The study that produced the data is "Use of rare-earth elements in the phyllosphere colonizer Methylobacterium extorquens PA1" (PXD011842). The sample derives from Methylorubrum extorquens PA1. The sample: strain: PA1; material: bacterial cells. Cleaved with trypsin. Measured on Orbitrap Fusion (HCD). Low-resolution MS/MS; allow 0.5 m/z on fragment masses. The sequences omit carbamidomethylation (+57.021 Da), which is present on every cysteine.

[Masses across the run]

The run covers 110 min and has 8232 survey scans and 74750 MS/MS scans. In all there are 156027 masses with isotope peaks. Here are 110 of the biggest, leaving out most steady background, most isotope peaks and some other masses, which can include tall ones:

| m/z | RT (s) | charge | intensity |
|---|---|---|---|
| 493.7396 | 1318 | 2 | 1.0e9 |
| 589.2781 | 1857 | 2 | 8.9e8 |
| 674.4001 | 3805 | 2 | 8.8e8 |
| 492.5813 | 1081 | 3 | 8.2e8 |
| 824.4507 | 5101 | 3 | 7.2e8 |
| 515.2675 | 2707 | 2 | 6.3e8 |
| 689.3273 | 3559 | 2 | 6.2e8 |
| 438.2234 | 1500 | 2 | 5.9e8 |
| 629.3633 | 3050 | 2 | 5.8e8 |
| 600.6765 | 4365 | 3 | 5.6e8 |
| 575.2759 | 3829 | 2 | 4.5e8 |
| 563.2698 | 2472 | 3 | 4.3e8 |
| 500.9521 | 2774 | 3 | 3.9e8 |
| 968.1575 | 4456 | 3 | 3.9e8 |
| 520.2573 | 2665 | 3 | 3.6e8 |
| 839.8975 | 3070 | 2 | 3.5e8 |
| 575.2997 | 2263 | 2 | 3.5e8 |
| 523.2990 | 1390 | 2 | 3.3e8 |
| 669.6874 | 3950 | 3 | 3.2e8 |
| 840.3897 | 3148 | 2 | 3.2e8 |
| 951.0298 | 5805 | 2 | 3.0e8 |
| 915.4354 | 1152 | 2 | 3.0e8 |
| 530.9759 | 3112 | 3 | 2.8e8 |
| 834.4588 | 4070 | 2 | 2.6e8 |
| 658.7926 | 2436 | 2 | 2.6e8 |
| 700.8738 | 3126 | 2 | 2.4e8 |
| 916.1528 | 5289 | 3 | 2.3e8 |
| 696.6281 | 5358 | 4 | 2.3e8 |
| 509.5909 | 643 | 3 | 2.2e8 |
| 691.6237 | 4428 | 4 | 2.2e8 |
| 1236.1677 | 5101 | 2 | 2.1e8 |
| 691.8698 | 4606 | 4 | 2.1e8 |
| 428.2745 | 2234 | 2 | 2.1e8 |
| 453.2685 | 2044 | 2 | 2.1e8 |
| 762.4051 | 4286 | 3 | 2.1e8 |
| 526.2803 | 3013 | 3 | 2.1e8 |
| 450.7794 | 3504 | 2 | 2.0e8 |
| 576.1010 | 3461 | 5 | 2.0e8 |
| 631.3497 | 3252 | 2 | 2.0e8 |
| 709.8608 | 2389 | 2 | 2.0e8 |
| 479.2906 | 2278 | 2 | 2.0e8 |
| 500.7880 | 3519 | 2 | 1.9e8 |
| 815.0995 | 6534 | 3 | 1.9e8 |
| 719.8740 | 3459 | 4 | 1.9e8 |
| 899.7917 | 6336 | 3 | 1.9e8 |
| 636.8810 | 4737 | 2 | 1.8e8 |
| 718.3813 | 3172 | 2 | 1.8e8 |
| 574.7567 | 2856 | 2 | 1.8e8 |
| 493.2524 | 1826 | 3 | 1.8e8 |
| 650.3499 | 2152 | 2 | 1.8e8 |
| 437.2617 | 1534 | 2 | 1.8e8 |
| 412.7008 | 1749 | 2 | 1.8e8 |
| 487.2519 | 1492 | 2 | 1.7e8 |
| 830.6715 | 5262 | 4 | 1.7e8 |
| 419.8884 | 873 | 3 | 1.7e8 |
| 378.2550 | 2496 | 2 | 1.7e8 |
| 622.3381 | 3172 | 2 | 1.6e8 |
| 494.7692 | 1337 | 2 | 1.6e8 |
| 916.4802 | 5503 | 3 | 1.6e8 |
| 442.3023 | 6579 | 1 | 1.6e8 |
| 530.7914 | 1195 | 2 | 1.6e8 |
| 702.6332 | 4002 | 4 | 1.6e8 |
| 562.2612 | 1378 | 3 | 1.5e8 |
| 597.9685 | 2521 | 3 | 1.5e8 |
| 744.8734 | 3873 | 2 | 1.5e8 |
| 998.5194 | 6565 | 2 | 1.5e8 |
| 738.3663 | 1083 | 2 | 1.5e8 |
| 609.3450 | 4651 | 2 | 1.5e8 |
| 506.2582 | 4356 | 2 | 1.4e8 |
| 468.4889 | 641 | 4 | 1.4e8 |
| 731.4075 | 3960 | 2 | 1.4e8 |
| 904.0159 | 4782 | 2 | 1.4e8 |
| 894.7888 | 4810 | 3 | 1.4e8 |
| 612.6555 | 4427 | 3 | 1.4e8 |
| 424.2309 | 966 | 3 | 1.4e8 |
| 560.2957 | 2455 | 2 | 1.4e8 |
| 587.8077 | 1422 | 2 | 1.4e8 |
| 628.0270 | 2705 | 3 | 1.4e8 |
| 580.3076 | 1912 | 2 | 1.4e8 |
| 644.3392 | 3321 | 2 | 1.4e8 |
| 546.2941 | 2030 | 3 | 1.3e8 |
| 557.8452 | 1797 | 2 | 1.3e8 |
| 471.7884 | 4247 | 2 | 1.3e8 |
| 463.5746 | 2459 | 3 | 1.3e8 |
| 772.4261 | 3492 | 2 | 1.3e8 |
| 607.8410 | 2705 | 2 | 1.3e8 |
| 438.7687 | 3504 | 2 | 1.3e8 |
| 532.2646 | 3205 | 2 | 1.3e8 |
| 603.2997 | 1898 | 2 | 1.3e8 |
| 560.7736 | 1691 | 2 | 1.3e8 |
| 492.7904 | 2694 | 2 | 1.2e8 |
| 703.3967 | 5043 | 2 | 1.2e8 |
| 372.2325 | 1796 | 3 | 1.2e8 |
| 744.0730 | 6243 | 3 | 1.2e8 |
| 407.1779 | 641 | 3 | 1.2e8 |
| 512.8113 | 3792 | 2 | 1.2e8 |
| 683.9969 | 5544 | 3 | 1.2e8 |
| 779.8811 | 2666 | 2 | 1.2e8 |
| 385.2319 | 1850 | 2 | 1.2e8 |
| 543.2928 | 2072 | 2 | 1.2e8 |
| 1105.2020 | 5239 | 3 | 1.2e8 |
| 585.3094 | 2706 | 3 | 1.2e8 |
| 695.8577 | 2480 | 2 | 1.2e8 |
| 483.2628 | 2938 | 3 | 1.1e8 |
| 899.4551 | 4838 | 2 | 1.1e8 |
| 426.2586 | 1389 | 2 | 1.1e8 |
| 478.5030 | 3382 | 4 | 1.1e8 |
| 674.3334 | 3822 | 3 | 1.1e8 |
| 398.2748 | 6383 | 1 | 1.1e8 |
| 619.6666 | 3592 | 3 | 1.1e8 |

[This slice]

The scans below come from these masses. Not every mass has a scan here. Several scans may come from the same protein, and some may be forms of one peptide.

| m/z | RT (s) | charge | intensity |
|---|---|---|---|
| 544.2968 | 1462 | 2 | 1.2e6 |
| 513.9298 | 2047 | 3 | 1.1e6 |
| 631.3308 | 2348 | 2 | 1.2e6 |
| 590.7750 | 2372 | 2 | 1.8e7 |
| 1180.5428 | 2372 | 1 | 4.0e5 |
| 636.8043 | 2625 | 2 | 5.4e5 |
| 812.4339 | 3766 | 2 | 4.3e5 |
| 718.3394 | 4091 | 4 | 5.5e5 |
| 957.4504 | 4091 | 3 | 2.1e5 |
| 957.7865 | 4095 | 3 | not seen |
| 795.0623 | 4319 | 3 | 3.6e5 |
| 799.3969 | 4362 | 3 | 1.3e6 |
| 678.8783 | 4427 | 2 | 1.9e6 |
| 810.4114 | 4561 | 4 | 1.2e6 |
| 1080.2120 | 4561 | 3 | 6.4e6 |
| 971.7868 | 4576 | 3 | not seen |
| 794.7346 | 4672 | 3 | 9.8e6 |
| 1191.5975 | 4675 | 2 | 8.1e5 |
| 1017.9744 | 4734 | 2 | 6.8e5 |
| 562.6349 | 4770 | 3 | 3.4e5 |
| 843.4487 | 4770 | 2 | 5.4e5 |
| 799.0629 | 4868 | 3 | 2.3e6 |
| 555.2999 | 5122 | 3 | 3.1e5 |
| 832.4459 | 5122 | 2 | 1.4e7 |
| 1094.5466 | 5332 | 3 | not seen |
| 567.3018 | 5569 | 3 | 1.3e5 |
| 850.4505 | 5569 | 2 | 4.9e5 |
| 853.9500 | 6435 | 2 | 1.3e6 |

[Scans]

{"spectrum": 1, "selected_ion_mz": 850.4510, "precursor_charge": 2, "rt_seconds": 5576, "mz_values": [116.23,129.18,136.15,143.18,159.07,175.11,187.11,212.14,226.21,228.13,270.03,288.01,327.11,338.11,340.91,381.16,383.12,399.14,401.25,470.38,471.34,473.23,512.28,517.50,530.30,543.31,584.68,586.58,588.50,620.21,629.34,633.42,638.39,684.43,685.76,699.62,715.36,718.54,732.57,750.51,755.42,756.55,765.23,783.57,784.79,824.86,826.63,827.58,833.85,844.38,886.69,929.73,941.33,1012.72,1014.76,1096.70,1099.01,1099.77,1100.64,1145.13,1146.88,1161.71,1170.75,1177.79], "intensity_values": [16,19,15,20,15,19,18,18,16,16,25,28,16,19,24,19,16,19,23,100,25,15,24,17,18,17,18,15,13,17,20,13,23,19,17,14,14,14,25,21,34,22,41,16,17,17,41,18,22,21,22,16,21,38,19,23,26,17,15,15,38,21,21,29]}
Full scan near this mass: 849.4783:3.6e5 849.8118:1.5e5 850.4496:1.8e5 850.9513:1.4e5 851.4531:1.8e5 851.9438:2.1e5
Best candidate: ADTIEASWAAVDPLLK
Reliability: firm
Peak annotations: y4 (470.38), y8 (826.63), y9 (1012.72), y7 (755.42), b3 (288.01), b3-18 (270.03), y4 isotope (471.34), b5-18 (512.28), b4 (401.25), y11 (1170.75), y6 (684.43), y1-18 (129.18), b5 (530.30), b2 (187.11), y8 isotope (827.58), b4-18 (383.12)

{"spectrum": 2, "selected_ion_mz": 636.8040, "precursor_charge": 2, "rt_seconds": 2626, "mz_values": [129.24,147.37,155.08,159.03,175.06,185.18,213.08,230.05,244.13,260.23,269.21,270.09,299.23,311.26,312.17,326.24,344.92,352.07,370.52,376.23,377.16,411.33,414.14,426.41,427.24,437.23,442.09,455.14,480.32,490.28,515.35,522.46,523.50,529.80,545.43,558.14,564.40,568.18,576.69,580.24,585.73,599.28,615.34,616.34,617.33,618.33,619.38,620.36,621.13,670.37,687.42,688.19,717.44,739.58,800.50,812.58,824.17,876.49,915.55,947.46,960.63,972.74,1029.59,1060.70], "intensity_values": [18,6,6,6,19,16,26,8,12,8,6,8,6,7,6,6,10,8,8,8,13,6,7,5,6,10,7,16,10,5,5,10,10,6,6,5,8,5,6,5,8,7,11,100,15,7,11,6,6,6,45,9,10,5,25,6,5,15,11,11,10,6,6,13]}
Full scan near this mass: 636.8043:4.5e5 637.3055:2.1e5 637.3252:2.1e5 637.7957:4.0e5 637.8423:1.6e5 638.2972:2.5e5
Best candidate: GADGGDLAPNVMR
Reliability: firm
Peak annotations: y5 (616.34), y6 (687.42), y7 (800.50), y1 (175.06), b2 (129.24), b6-18 (455.14), y5 isotope (617.33), b3 (244.13), y8 (915.55), y10 (1029.59), y6-17 (670.37), y10^2 (515.35)

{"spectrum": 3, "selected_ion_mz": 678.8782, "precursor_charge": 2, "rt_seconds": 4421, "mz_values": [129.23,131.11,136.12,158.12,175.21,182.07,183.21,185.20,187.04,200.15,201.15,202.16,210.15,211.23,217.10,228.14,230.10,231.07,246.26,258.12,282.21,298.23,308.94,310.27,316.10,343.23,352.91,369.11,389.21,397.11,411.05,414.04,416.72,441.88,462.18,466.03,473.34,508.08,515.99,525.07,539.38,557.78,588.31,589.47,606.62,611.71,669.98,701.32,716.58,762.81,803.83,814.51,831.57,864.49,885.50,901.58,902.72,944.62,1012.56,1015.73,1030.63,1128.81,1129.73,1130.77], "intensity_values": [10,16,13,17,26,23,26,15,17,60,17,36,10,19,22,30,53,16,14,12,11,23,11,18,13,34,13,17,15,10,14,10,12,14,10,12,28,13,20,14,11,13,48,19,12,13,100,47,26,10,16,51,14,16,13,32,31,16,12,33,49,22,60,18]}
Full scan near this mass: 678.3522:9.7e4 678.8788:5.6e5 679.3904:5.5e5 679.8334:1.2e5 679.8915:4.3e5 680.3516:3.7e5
Best candidate: QVVESLIDNALR
Reliability: firm
Peak annotations: prec-18^2 (669.98), a2 (200.15), y10 (1129.73), y7 (814.51), y9 (1030.63), y5 (588.31), y6 (701.32), y8 (901.58), b2 (228.14), y4 (473.34), y1 (175.21), y9^2 (515.99), b2-17 (211.23), y5 isotope (589.47), y10 isotope (1130.77), b3-17 (310.27), y1-17 (158.12), y9-18 (1012.56), b2-18 (210.15)

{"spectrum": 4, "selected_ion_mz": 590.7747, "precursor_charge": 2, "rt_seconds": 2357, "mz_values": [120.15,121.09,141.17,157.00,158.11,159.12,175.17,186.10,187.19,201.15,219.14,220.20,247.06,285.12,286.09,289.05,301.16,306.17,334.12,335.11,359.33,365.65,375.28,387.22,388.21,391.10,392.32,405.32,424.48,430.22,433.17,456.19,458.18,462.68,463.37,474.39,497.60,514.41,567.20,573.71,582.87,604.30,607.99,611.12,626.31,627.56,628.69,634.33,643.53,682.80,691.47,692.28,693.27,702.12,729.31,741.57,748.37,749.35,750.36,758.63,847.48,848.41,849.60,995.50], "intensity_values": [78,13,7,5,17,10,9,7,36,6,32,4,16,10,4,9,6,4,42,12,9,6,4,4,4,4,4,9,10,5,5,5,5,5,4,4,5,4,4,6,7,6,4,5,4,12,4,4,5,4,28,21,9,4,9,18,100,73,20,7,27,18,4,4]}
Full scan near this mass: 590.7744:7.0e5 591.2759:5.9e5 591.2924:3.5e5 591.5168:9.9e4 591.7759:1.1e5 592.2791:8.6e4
Best candidate: GEFVGGCDIAR
Reliability: firm
Peak annotations: y7 (748.37), imm. F (120.15), b3 (334.12), b2 (187.19), y6 (691.47), y8 (847.48), y8 isotope (848.41), y1-17 (158.11), y8^2 (424.48), y1 (175.17), a4 (405.32), y3 (359.33), b4 (433.17), y5 (634.33), y4 (474.39), a3 (306.17)

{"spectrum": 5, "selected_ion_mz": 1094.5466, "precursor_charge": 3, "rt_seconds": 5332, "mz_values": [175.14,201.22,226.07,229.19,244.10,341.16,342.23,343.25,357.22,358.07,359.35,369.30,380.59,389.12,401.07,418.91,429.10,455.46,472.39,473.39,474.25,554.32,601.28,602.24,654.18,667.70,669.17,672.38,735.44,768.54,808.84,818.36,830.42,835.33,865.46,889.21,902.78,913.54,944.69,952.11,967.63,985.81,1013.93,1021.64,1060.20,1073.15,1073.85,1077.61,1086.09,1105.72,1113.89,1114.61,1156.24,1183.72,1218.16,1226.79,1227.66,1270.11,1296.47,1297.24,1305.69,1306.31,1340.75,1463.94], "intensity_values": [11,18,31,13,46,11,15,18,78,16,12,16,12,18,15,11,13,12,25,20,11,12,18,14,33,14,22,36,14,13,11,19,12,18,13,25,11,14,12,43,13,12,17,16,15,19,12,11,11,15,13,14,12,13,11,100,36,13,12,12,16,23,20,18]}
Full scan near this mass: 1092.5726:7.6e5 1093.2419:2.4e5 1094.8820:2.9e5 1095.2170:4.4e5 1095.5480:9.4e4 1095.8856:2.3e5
Best candidate: (+43.01)-SILDEAGTPQGQTQQTDKPVNADNLLDTLR
Reliability: tentative
Peak annotations: y22^2 (1226.79), b3 (357.22), b2 (244.10), b6 (672.38), b2-18 (226.07), b4 (472.39), y12 (1340.75), y22^3 (818.36), y3 (389.12), b5 (601.28), b3 isotope (358.07), y24^2 (1305.69), y18^2 (1021.64), b8 (830.42), y1 (175.14)

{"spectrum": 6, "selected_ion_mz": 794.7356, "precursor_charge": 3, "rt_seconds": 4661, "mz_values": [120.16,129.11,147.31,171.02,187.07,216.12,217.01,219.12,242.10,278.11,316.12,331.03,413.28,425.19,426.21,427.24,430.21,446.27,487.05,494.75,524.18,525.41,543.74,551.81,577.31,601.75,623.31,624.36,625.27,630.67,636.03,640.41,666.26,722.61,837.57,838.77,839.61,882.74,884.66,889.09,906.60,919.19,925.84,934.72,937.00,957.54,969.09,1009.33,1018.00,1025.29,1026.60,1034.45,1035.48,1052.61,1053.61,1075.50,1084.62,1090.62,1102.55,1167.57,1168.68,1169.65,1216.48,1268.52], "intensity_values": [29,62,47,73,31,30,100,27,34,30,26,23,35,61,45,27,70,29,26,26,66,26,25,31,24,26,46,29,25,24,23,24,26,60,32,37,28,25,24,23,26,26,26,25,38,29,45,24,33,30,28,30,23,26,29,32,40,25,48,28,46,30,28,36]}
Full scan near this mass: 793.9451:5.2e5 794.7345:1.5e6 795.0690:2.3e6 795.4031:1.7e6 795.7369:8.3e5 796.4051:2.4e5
Best candidate: TDVNSTIKNEIDSQDVVVFMK
Reliability: firm
Peak annotations: b2 (217.01), b4 (430.21), y4 (524.18), y1-18 (129.11), y3 (425.19), y6 (722.61), b10 (1102.55), y1 (147.31), y5 (623.31), y7 (837.57), b10^2 (551.81), y2 (278.11), y9-18 or y18^2 (1034.45), imm. F (120.16), y10 (1167.57), b3 (316.12), y9 (1052.61), b12^2 (666.26)

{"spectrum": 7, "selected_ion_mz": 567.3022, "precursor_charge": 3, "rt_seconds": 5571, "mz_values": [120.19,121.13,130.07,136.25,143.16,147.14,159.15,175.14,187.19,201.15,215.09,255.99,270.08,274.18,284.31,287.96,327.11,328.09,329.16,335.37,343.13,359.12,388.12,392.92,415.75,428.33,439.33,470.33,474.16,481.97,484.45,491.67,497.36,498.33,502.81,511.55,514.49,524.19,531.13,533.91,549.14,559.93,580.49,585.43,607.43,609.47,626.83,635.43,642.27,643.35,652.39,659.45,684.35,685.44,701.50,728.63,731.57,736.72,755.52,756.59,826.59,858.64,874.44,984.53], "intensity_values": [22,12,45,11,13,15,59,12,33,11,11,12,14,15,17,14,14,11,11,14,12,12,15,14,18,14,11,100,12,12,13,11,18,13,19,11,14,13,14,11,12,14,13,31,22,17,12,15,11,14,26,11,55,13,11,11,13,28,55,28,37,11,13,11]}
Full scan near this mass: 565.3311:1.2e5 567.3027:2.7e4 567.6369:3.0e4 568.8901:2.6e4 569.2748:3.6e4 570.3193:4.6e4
The same neutral mass as scan 1, at another charge and at about the same time. The peaks in common include scan 1's y4, y6, y7 and y8.
Best candidate: ADTIEASWAAVDPLLK
Reliability: firm
Peak annotations: y4 (470.33), imm. W (159.15), y6 (684.35), y7 (755.52), y8 (826.59), b2 or y3^2 (187.19), y5 (585.43), y7 isotope (756.59), y1 (147.14), y6 isotope (685.44), b8 (874.44)

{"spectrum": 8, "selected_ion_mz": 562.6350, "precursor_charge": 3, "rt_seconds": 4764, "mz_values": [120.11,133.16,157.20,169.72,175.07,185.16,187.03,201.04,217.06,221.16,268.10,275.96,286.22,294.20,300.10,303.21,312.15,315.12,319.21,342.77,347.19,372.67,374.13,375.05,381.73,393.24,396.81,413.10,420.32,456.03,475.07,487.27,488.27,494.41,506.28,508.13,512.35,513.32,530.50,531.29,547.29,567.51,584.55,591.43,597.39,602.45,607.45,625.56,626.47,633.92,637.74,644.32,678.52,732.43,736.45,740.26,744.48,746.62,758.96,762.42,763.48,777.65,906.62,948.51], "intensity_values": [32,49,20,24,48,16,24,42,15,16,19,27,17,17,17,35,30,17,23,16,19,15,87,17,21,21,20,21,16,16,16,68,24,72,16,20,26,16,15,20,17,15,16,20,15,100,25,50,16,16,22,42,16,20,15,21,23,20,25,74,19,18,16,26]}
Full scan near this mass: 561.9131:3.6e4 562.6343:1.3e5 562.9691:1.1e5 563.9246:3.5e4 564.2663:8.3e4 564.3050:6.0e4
Best candidate: TPLTVILGECDLAQR
Reliability: firm
Peak annotations: y5 (602.45), y3 (374.13), y6 (762.42), b5-18 (494.41), y4 (487.27), b6 (625.56), y1 (175.07), y2 (303.21), b3 (312.15), b5 (512.35), y8 (948.51), b6-18 (607.45), y4 isotope (488.27), y13^2 or y6-18 (744.48), y11^2 (637.74), y6^2 (381.73), b4 (413.10), y9^2 (531.29), y6 isotope (763.48), y3 isotope (375.05), y2-17 (286.22), b3-18 (294.20), y8^2 (475.07), b6 isotope (626.47)

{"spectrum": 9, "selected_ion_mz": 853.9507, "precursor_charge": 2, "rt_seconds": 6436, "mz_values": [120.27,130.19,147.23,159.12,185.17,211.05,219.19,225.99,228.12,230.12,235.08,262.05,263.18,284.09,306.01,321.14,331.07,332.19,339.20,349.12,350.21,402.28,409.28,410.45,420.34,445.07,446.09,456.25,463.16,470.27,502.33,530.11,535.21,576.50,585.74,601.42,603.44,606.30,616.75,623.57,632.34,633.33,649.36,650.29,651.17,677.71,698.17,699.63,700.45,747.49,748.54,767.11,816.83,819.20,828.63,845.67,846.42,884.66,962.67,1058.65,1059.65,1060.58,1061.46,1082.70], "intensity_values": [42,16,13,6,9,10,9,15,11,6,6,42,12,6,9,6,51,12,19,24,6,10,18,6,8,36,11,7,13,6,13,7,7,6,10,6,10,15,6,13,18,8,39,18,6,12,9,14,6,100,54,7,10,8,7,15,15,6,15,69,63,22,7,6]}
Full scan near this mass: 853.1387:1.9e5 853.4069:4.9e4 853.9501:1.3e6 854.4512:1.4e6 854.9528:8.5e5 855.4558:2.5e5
Best candidate: (+43.01)-AFSNWPTIPQIYVK
Reliability: good
Peak annotations: y6 (747.49), y9 (1058.65), y6 isotope (748.54), b3-18 (331.07), b2 (262.05), imm. F (120.27), b5 (649.36), b4-18 (445.07), b3 (349.12), b5-17 or y5-18 (632.34), y3 (409.28), y1-17 (130.19), y1 (147.23), b4 (463.16), y2-18 (228.12), y9^2 (530.11), b3 isotope (350.21), a3 (321.14), imm. W (159.12), y3 isotope (410.45)

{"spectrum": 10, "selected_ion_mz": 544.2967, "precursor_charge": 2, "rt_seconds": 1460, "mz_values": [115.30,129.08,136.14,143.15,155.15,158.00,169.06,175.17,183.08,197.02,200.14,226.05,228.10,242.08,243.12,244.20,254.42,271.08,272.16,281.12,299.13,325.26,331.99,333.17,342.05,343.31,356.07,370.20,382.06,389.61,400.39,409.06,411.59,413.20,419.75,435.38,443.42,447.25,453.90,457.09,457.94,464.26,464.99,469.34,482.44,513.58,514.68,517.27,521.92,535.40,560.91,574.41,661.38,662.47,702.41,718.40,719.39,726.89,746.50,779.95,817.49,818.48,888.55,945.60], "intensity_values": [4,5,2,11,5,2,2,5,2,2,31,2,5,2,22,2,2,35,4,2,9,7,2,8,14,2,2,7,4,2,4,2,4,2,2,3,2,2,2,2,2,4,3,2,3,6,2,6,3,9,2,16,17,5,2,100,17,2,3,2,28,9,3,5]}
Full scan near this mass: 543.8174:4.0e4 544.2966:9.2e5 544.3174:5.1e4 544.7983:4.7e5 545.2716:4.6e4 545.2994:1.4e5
Best candidate: AAGAVGSGALGTR
Reliability: firm
Peak annotations: y8 (718.40), b4 (271.08), b3 (200.14), y9 (817.49), a4 (243.12), y8 isotope (719.39), y7 (661.38), y6 (574.41), b2 (143.15), prec-18^2 (535.40), y9 isotope (818.48), y3 (333.17), b5 (370.20), y5 (517.27), y11 (945.60), y1 (175.17), y7 isotope (662.47), y10 (888.55)

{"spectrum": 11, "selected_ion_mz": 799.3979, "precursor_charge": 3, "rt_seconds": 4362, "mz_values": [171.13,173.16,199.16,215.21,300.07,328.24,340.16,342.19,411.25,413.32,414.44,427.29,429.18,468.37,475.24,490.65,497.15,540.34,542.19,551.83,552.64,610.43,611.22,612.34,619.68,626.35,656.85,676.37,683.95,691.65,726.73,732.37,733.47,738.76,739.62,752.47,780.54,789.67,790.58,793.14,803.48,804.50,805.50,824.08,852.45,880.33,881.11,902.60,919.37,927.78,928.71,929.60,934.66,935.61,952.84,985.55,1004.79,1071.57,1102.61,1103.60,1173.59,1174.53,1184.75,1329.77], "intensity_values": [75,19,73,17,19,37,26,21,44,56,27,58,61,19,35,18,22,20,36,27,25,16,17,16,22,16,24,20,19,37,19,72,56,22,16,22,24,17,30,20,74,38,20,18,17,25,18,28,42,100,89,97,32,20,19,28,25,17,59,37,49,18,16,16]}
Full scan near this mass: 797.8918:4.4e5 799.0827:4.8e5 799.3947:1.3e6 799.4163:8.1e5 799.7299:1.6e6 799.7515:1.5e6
Best candidate: VVIDLPSLDDGVAPESYGAGHER
Reliability: firm
Peak annotations: a2 (171.13), b2 (199.16), y10 (1102.61), b4 (427.29), y11 (1173.59), y10 isotope (1103.60), y19^2 (985.55), y10^2 (551.83), y17^2 (880.33), y15^2 (780.54), b5 (540.34), y11 isotope (1174.53), y6 (626.35), y13 (1329.77)

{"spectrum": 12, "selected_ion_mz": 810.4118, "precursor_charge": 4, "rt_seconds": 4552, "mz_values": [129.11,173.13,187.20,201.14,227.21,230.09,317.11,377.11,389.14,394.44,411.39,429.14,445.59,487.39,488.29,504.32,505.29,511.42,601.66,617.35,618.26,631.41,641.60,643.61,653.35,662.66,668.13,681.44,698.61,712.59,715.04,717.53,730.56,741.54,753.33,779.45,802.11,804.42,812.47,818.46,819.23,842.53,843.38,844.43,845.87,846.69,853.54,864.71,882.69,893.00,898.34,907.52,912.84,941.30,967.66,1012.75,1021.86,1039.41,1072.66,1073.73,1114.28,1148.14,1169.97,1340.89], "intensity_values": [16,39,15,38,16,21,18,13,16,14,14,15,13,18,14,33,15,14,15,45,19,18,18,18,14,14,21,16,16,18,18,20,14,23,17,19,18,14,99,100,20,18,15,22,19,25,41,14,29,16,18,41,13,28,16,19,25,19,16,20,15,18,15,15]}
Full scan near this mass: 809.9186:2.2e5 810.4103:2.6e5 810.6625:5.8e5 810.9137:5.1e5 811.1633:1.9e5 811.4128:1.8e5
Best candidate: SILDEAGTPQGQTQQTDKPVNADNLLDTLR
Reliability: good
Peak annotations: y22^3 (818.46), y5 (617.35), a2 (173.13), b2 (201.14), y4 (504.32), y18^2 (1021.86), y7 (844.43), y5 isotope (618.26), y3 (389.14), b4 (429.14), y20^2 (1114.28), y6 (730.56)

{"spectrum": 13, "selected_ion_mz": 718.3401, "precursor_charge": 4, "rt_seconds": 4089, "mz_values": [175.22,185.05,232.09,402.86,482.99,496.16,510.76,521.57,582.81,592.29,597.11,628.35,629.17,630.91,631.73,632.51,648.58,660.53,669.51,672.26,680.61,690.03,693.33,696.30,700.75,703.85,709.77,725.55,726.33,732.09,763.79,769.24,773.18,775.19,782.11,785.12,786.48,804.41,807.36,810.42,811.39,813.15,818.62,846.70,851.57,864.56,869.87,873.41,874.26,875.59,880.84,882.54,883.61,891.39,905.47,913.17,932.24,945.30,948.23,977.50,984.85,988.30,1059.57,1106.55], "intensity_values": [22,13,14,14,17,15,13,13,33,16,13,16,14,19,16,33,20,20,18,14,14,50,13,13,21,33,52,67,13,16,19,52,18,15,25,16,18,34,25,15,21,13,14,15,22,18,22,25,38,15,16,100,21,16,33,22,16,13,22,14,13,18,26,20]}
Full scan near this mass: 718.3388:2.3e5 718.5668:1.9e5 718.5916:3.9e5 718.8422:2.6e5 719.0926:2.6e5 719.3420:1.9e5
Best candidate: DRVDQALNHVDDAIGSGMATSANLEDR
Reliability: good
Peak annotations: b17^2 (882.54), b13^2 (725.55), b12^2 or b20^3 (690.03), y7 (804.41), y8 (905.47), b11^2 or b18^3 (632.51), b14^2 (782.11), b18^2 (948.23), y1 (175.22), y7-18 (786.48), y5-18 (628.35), b15^2 (810.42), y7^2 (402.86)

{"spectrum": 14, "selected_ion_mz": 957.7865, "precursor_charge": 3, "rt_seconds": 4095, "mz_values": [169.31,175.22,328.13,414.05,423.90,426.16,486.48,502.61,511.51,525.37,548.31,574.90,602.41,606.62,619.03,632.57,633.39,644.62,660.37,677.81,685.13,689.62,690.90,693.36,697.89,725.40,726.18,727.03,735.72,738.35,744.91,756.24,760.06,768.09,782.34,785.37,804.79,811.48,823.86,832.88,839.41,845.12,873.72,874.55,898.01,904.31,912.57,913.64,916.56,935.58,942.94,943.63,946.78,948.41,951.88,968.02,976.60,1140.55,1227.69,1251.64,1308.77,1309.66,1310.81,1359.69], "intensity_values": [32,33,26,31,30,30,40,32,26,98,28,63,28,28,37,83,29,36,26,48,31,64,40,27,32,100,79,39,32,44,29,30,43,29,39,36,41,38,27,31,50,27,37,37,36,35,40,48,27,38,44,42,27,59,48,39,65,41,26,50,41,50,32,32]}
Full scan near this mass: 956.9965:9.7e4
Best candidate: DRVDQALNHVDDAIGSGMATSANLEDR with an M+1 precursor
Reliability: firm
Peak annotations: b13^2 (725.40), b9^2 (525.37), b11^2 or b18^3 (632.57), y9 (976.60), b10^2 (574.90), b18^2 (948.41), y12 (1251.64), prec-18^3 (951.88), y16^2 (804.79), y13 (1308.77), b8 (912.57), b4 (486.48), b14^2 (782.34), y1 (175.22), b16-18^2 (845.12)

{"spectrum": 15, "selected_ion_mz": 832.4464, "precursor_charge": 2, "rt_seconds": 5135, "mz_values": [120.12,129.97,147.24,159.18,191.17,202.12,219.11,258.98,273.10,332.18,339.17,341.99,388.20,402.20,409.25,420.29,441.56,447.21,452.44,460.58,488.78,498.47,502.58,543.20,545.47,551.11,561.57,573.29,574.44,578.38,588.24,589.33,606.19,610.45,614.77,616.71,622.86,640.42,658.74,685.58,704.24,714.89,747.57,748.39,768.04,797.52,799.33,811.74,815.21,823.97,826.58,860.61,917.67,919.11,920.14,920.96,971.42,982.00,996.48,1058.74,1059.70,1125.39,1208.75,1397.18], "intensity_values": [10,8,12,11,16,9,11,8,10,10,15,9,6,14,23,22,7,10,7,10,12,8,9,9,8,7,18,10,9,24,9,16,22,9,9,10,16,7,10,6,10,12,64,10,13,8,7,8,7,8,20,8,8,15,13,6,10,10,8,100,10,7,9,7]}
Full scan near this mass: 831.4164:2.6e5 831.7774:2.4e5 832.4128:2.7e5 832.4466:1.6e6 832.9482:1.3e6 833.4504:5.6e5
Against scan 9, this peptide measures about 43.01 Da lighter. The peaks in common include that scan's y1, y3, y6 and y9. Moved by the same mass: scan 9's b2 to 219.11, b4 to 420.29.
Best candidate: AFSNWPTIPQIYVK
Reliability: firm
Peak annotations: y9 (1058.74), y6 (747.57), a5 (578.38), y3 (409.25), b4 (420.29), b5-17 (589.33), y10^2 (622.86), a2 (191.17), b4-18 (402.20), y1 (147.24), imm. W (159.18), b2 (219.11), y9 isotope (1059.70), imm. F (120.12), y6 isotope (748.39), b8 (917.67), b9-18 (996.48), y7 (860.61), b6-18 (685.58)

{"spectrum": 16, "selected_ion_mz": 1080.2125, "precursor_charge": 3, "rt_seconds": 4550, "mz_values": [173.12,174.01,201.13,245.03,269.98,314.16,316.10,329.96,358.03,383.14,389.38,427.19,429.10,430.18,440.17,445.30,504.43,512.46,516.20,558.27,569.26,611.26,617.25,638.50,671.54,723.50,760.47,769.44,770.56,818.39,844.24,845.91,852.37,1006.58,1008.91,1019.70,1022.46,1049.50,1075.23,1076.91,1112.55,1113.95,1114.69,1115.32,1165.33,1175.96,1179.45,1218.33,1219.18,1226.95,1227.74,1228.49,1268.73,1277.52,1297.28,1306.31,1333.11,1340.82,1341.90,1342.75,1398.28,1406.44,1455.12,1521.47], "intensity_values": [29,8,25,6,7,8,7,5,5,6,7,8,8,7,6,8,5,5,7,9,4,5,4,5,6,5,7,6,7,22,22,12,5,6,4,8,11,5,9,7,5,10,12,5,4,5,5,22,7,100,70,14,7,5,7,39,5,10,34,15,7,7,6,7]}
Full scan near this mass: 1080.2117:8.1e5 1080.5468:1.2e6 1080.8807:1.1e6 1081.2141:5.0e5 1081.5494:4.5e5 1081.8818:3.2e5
The same neutral mass as scan 12, in a different charge state and at about the same time. Recurring here: that scan's b2, b4, y3, y4, y5, y7, y20^2 and y22^3.
Best candidate: SILDEAGTPQGQTQQTDKPVNADNLLDTLR
Reliability: good
Peak annotations: y22^2 (1226.95), a2 (173.12), b2 (201.13), y7 (844.24), y22^3 (818.39), y23-18^3 (845.91), y20^2 (1113.95), y12 (1340.82), b5 (558.27), b4 (429.10), b3 (314.16), y3 (389.38), y4 (504.43), b6-18 (611.26), b12-18 (1179.45), y5 (617.25)

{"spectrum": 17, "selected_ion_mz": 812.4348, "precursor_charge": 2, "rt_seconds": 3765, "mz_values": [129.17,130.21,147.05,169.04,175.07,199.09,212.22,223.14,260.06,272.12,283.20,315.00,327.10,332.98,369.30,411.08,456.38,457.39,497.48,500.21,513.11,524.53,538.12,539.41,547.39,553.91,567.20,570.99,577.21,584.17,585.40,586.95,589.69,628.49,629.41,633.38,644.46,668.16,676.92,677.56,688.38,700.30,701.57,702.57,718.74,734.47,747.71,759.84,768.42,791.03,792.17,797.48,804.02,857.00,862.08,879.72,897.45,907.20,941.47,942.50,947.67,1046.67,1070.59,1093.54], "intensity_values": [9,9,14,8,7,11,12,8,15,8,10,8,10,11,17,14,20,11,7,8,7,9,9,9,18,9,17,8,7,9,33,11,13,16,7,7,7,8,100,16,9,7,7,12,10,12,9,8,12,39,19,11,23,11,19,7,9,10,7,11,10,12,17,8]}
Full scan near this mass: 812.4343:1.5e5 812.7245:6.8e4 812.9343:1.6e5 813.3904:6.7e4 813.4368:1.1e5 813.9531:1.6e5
Best candidate: (+43.01)-LDPNAKEIDEPVLK
Reliability: good
Peak annotations: y12^2 (676.92), y5 (585.40), y4 (456.38), y9 (1070.59), b3 (369.30), y11^2 (628.49), y2 (260.06), y1 (147.05), y13^2 (734.47), y8 (942.50), a1 or y1-18 (129.17), b2 (272.12), y6 (700.30), b11^2 (633.38)

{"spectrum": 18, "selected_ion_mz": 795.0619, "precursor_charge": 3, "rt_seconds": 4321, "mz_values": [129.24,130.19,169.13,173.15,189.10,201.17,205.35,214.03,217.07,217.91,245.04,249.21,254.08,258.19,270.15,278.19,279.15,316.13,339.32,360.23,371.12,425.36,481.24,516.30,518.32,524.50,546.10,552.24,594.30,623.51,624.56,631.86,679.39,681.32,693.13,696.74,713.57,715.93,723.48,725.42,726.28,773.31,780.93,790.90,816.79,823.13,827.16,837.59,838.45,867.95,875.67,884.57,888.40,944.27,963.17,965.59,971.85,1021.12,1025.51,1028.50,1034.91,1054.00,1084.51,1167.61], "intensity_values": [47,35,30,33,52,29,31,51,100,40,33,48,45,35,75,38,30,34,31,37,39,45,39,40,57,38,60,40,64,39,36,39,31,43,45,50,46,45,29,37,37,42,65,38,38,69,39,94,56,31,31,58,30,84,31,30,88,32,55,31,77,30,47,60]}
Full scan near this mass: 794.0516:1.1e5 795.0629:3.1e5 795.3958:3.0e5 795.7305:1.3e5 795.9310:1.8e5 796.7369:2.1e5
Against scan 6, this peptide measures about 0.98 Da heavier. Shared peaks include that scan's b10^2, y2, y3, y4, y5, y7 and y10.
Best candidate: TDVN(+0.98)STIKNEIDSQDVVVFMK
Reliability: tentative
Other contenders: TDVNSTIKN(+0.98)EIDSQDVVVFMK (tentative)
Peak annotations for the leading candidate: y7 (837.59), y18^2 (1034.91), y10 (1167.61), b5 (518.32), y7 isotope (838.45), a2 (189.10), y3 (425.36), b10^2 (552.24), y5 (623.51), y4 (524.50), y2 (278.19), y8 (965.59), b19^2 (1054.00), y19^3 (723.48)

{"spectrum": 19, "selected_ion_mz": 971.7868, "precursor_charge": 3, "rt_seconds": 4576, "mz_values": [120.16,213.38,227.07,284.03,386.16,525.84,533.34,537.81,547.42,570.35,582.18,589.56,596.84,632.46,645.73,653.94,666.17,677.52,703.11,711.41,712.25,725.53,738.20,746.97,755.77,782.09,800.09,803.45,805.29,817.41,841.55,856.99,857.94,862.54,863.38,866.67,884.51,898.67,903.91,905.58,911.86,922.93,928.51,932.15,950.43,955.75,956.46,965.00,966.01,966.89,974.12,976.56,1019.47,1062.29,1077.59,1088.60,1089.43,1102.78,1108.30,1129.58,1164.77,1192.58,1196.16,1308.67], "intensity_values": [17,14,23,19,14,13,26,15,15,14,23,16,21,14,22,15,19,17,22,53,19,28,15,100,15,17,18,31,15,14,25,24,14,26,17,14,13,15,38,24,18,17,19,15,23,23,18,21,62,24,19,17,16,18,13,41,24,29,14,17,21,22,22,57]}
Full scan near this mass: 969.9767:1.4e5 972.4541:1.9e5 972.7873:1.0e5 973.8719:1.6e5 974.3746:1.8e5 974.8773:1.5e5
Best candidate: no confident match

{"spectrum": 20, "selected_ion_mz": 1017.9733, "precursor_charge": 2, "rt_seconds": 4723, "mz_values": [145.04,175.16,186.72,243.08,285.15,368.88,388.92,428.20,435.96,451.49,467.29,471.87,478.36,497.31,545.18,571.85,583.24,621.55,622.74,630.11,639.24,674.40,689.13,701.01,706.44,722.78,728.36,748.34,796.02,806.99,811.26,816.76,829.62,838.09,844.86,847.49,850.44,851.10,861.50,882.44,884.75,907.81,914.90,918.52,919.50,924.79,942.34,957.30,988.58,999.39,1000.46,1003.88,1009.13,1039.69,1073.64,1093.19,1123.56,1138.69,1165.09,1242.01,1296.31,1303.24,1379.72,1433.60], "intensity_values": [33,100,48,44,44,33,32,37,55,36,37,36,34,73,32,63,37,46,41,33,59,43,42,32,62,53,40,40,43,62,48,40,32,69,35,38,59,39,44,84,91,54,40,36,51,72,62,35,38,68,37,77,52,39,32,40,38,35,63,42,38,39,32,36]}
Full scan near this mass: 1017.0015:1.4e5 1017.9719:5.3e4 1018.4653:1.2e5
Best candidate: VTIDDDGPGFPAGGDGLFER
Reliability: good
Peak annotations: y1 (175.16), y8 (850.44), prec-18^2 (1009.13), y5 (621.55), y17^2 (861.50), y14^2 (689.13), y3 (451.49)

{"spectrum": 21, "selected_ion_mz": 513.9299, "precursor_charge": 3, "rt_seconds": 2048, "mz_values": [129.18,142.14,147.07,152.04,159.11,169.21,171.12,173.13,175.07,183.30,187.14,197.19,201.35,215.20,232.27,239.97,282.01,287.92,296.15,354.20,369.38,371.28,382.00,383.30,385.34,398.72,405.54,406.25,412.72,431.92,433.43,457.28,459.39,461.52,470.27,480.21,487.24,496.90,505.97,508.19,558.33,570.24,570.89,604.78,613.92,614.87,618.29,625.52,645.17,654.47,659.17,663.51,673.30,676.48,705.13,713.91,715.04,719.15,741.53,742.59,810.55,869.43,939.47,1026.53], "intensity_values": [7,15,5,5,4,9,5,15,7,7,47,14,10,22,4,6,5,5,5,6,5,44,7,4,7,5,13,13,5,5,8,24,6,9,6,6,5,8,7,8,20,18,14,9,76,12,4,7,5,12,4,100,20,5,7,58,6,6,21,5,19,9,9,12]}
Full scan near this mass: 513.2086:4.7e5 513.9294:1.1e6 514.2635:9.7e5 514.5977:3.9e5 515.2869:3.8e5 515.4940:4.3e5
Best candidate: ITVSLSEHDTPQGR
Reliability: firm
Peak annotations: y12^2 (663.51), y11^2 (613.92), y13^2 (713.91), a2 (187.14), y4 (457.28), b2 (215.20), y5 (558.33), y6 (673.30), y7 (810.55), y10^2 (570.24), b2-18 (197.19), y7^2 (405.54), y12-18^2 (654.47), y9 (1026.53), b4^2 (201.35), y8 (939.47), y11-18^2 (604.78), y1 (175.07), y8^2 (470.27), b3-18 (296.15), y2 (232.27), b4-18 (383.30)

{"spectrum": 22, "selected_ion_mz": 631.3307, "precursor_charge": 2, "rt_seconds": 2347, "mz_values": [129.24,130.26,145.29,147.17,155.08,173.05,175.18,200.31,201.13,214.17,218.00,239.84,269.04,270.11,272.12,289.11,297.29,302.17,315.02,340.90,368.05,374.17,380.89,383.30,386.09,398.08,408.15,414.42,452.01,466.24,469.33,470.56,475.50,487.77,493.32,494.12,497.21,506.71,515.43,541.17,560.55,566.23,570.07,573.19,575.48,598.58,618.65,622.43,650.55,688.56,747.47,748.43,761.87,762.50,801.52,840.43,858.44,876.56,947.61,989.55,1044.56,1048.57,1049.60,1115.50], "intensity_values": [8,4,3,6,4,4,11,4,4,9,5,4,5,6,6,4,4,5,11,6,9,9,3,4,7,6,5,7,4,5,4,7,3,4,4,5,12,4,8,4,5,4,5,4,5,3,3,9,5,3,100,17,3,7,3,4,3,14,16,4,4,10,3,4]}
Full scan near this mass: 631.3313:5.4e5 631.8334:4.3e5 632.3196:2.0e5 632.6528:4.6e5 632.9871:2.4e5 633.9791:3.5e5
Best candidate: GGVTAEPALYQR
Reliability: firm
Peak annotations: y6 (747.47), y6 isotope (748.43), y8 (947.61), y7 (876.56), b6-18 (497.21), b4 (315.02), y1 (175.18), y9 (1048.57), y6^2 (374.17), prec-18^2 (622.43), b3 (214.17), b5-18 (368.05), b6 (515.43), y3 (466.24), y5 (650.55), b4-18 (297.29), y7-18 (858.44), y9 isotope (1049.60)

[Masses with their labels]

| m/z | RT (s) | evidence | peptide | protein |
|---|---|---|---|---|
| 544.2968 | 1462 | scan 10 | AAGAVGSGALGTR | histidine kinase (A0AAX3WKC2) |
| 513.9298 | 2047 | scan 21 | ITVSLSEHDTPQGR | histidine kinase (A0AAX3WKC2) |
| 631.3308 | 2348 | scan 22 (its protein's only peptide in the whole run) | GGVTAEPALYQR | Transcriptional regulator (A0A1S1P502) (rests on one peptide) |
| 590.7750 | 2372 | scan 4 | GEFVGGCDIAR | grxD |
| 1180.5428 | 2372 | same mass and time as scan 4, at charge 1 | GEFVGGCDIAR | grxD |
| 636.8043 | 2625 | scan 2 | GADGGDLAPNVMR | zwf |
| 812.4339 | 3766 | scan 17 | (+43.01)-LDPNAKEIDEPVLK | C-type cytochrome (A0A1S1P997) |
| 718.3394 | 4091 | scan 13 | DRVDQALNHVDDAIGSGMATSANLEDR | histidine kinase (A0AAX3WKC2) |
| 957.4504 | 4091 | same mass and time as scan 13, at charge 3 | DRVDQALNHVDDAIGSGMATSANLEDR | histidine kinase (A0AAX3WKC2) |
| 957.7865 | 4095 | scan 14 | DRVDQALNHVDDAIGSGMATSANLEDR with an M+1 precursor | histidine kinase (A0AAX3WKC2) |
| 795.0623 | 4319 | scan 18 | TDVN(+0.98)STIKNEIDSQDVVVFMK (site uncertain) | grxD |
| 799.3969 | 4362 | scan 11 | VVIDLPSLDDGVAPESYGAGHER | histidine kinase (A0AAX3WKC2) |
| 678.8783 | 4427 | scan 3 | QVVESLIDNALR | histidine kinase (A0AAX3WKC2) |
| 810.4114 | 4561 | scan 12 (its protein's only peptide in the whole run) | SILDEAGTPQGQTQQTDKPVNADNLLDTLR | secG (rests on one peptide) |
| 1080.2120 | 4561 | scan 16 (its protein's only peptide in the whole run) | SILDEAGTPQGQTQQTDKPVNADNLLDTLR | secG (rests on one peptide) |
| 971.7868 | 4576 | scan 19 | no label | - |
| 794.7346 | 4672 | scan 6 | TDVNSTIKNEIDSQDVVVFMK | grxD |
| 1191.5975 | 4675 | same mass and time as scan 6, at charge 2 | TDVNSTIKNEIDSQDVVVFMK | grxD |
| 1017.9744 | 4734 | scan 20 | VTIDDDGPGFPAGGDGLFER | histidine kinase (A0AAX3WKC2) |
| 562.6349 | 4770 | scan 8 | TPLTVILGECDLAQR | histidine kinase (A0AAX3WKC2) |
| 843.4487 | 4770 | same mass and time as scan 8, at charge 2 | TPLTVILGECDLAQR | histidine kinase (A0AAX3WKC2) |
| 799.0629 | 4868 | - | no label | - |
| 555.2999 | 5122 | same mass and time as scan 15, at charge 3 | AFSNWPTIPQIYVK | grxD |
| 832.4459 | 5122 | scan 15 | AFSNWPTIPQIYVK | grxD |
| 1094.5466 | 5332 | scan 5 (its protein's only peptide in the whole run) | (+43.01)-SILDEAGTPQGQTQQTDKPVNADNLLDTLR (only a guess) | secG, if the peptide is right (rests on one peptide) |
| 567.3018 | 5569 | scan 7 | ADTIEASWAAVDPLLK | zwf |
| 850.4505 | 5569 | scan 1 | ADTIEASWAAVDPLLK | zwf |
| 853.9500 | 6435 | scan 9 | (+43.01)-AFSNWPTIPQIYVK | grxD |

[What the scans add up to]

- Scans 1, 2 and 7: 2 peptides of Glucose-6-phosphate 1-dehydrogenase (zwf, B7KNZ6, Methylorubrum extorquens). These scans cover residues 375-387 and 450-465 of its 502 residues.
- Scans 3, 8, 10, 11, 13, 14, 20 and 21: 7 peptides of histidine kinase (KEC54_10320, A0AAX3WKC2, Methylorubrum extorquens). These scans cover residues 83-109, 225-237, 312-326, 421-432, 440-453, 457-476 and 519-541 of its 545 residues.
- Scans 4, 6, 9, 15 and 18: 3 peptides of Glutaredoxin (grxD, A0A1P8QLX2, Methylorubrum extorquens). These scans cover residues 2-22 and 64-88 of its 111 residues.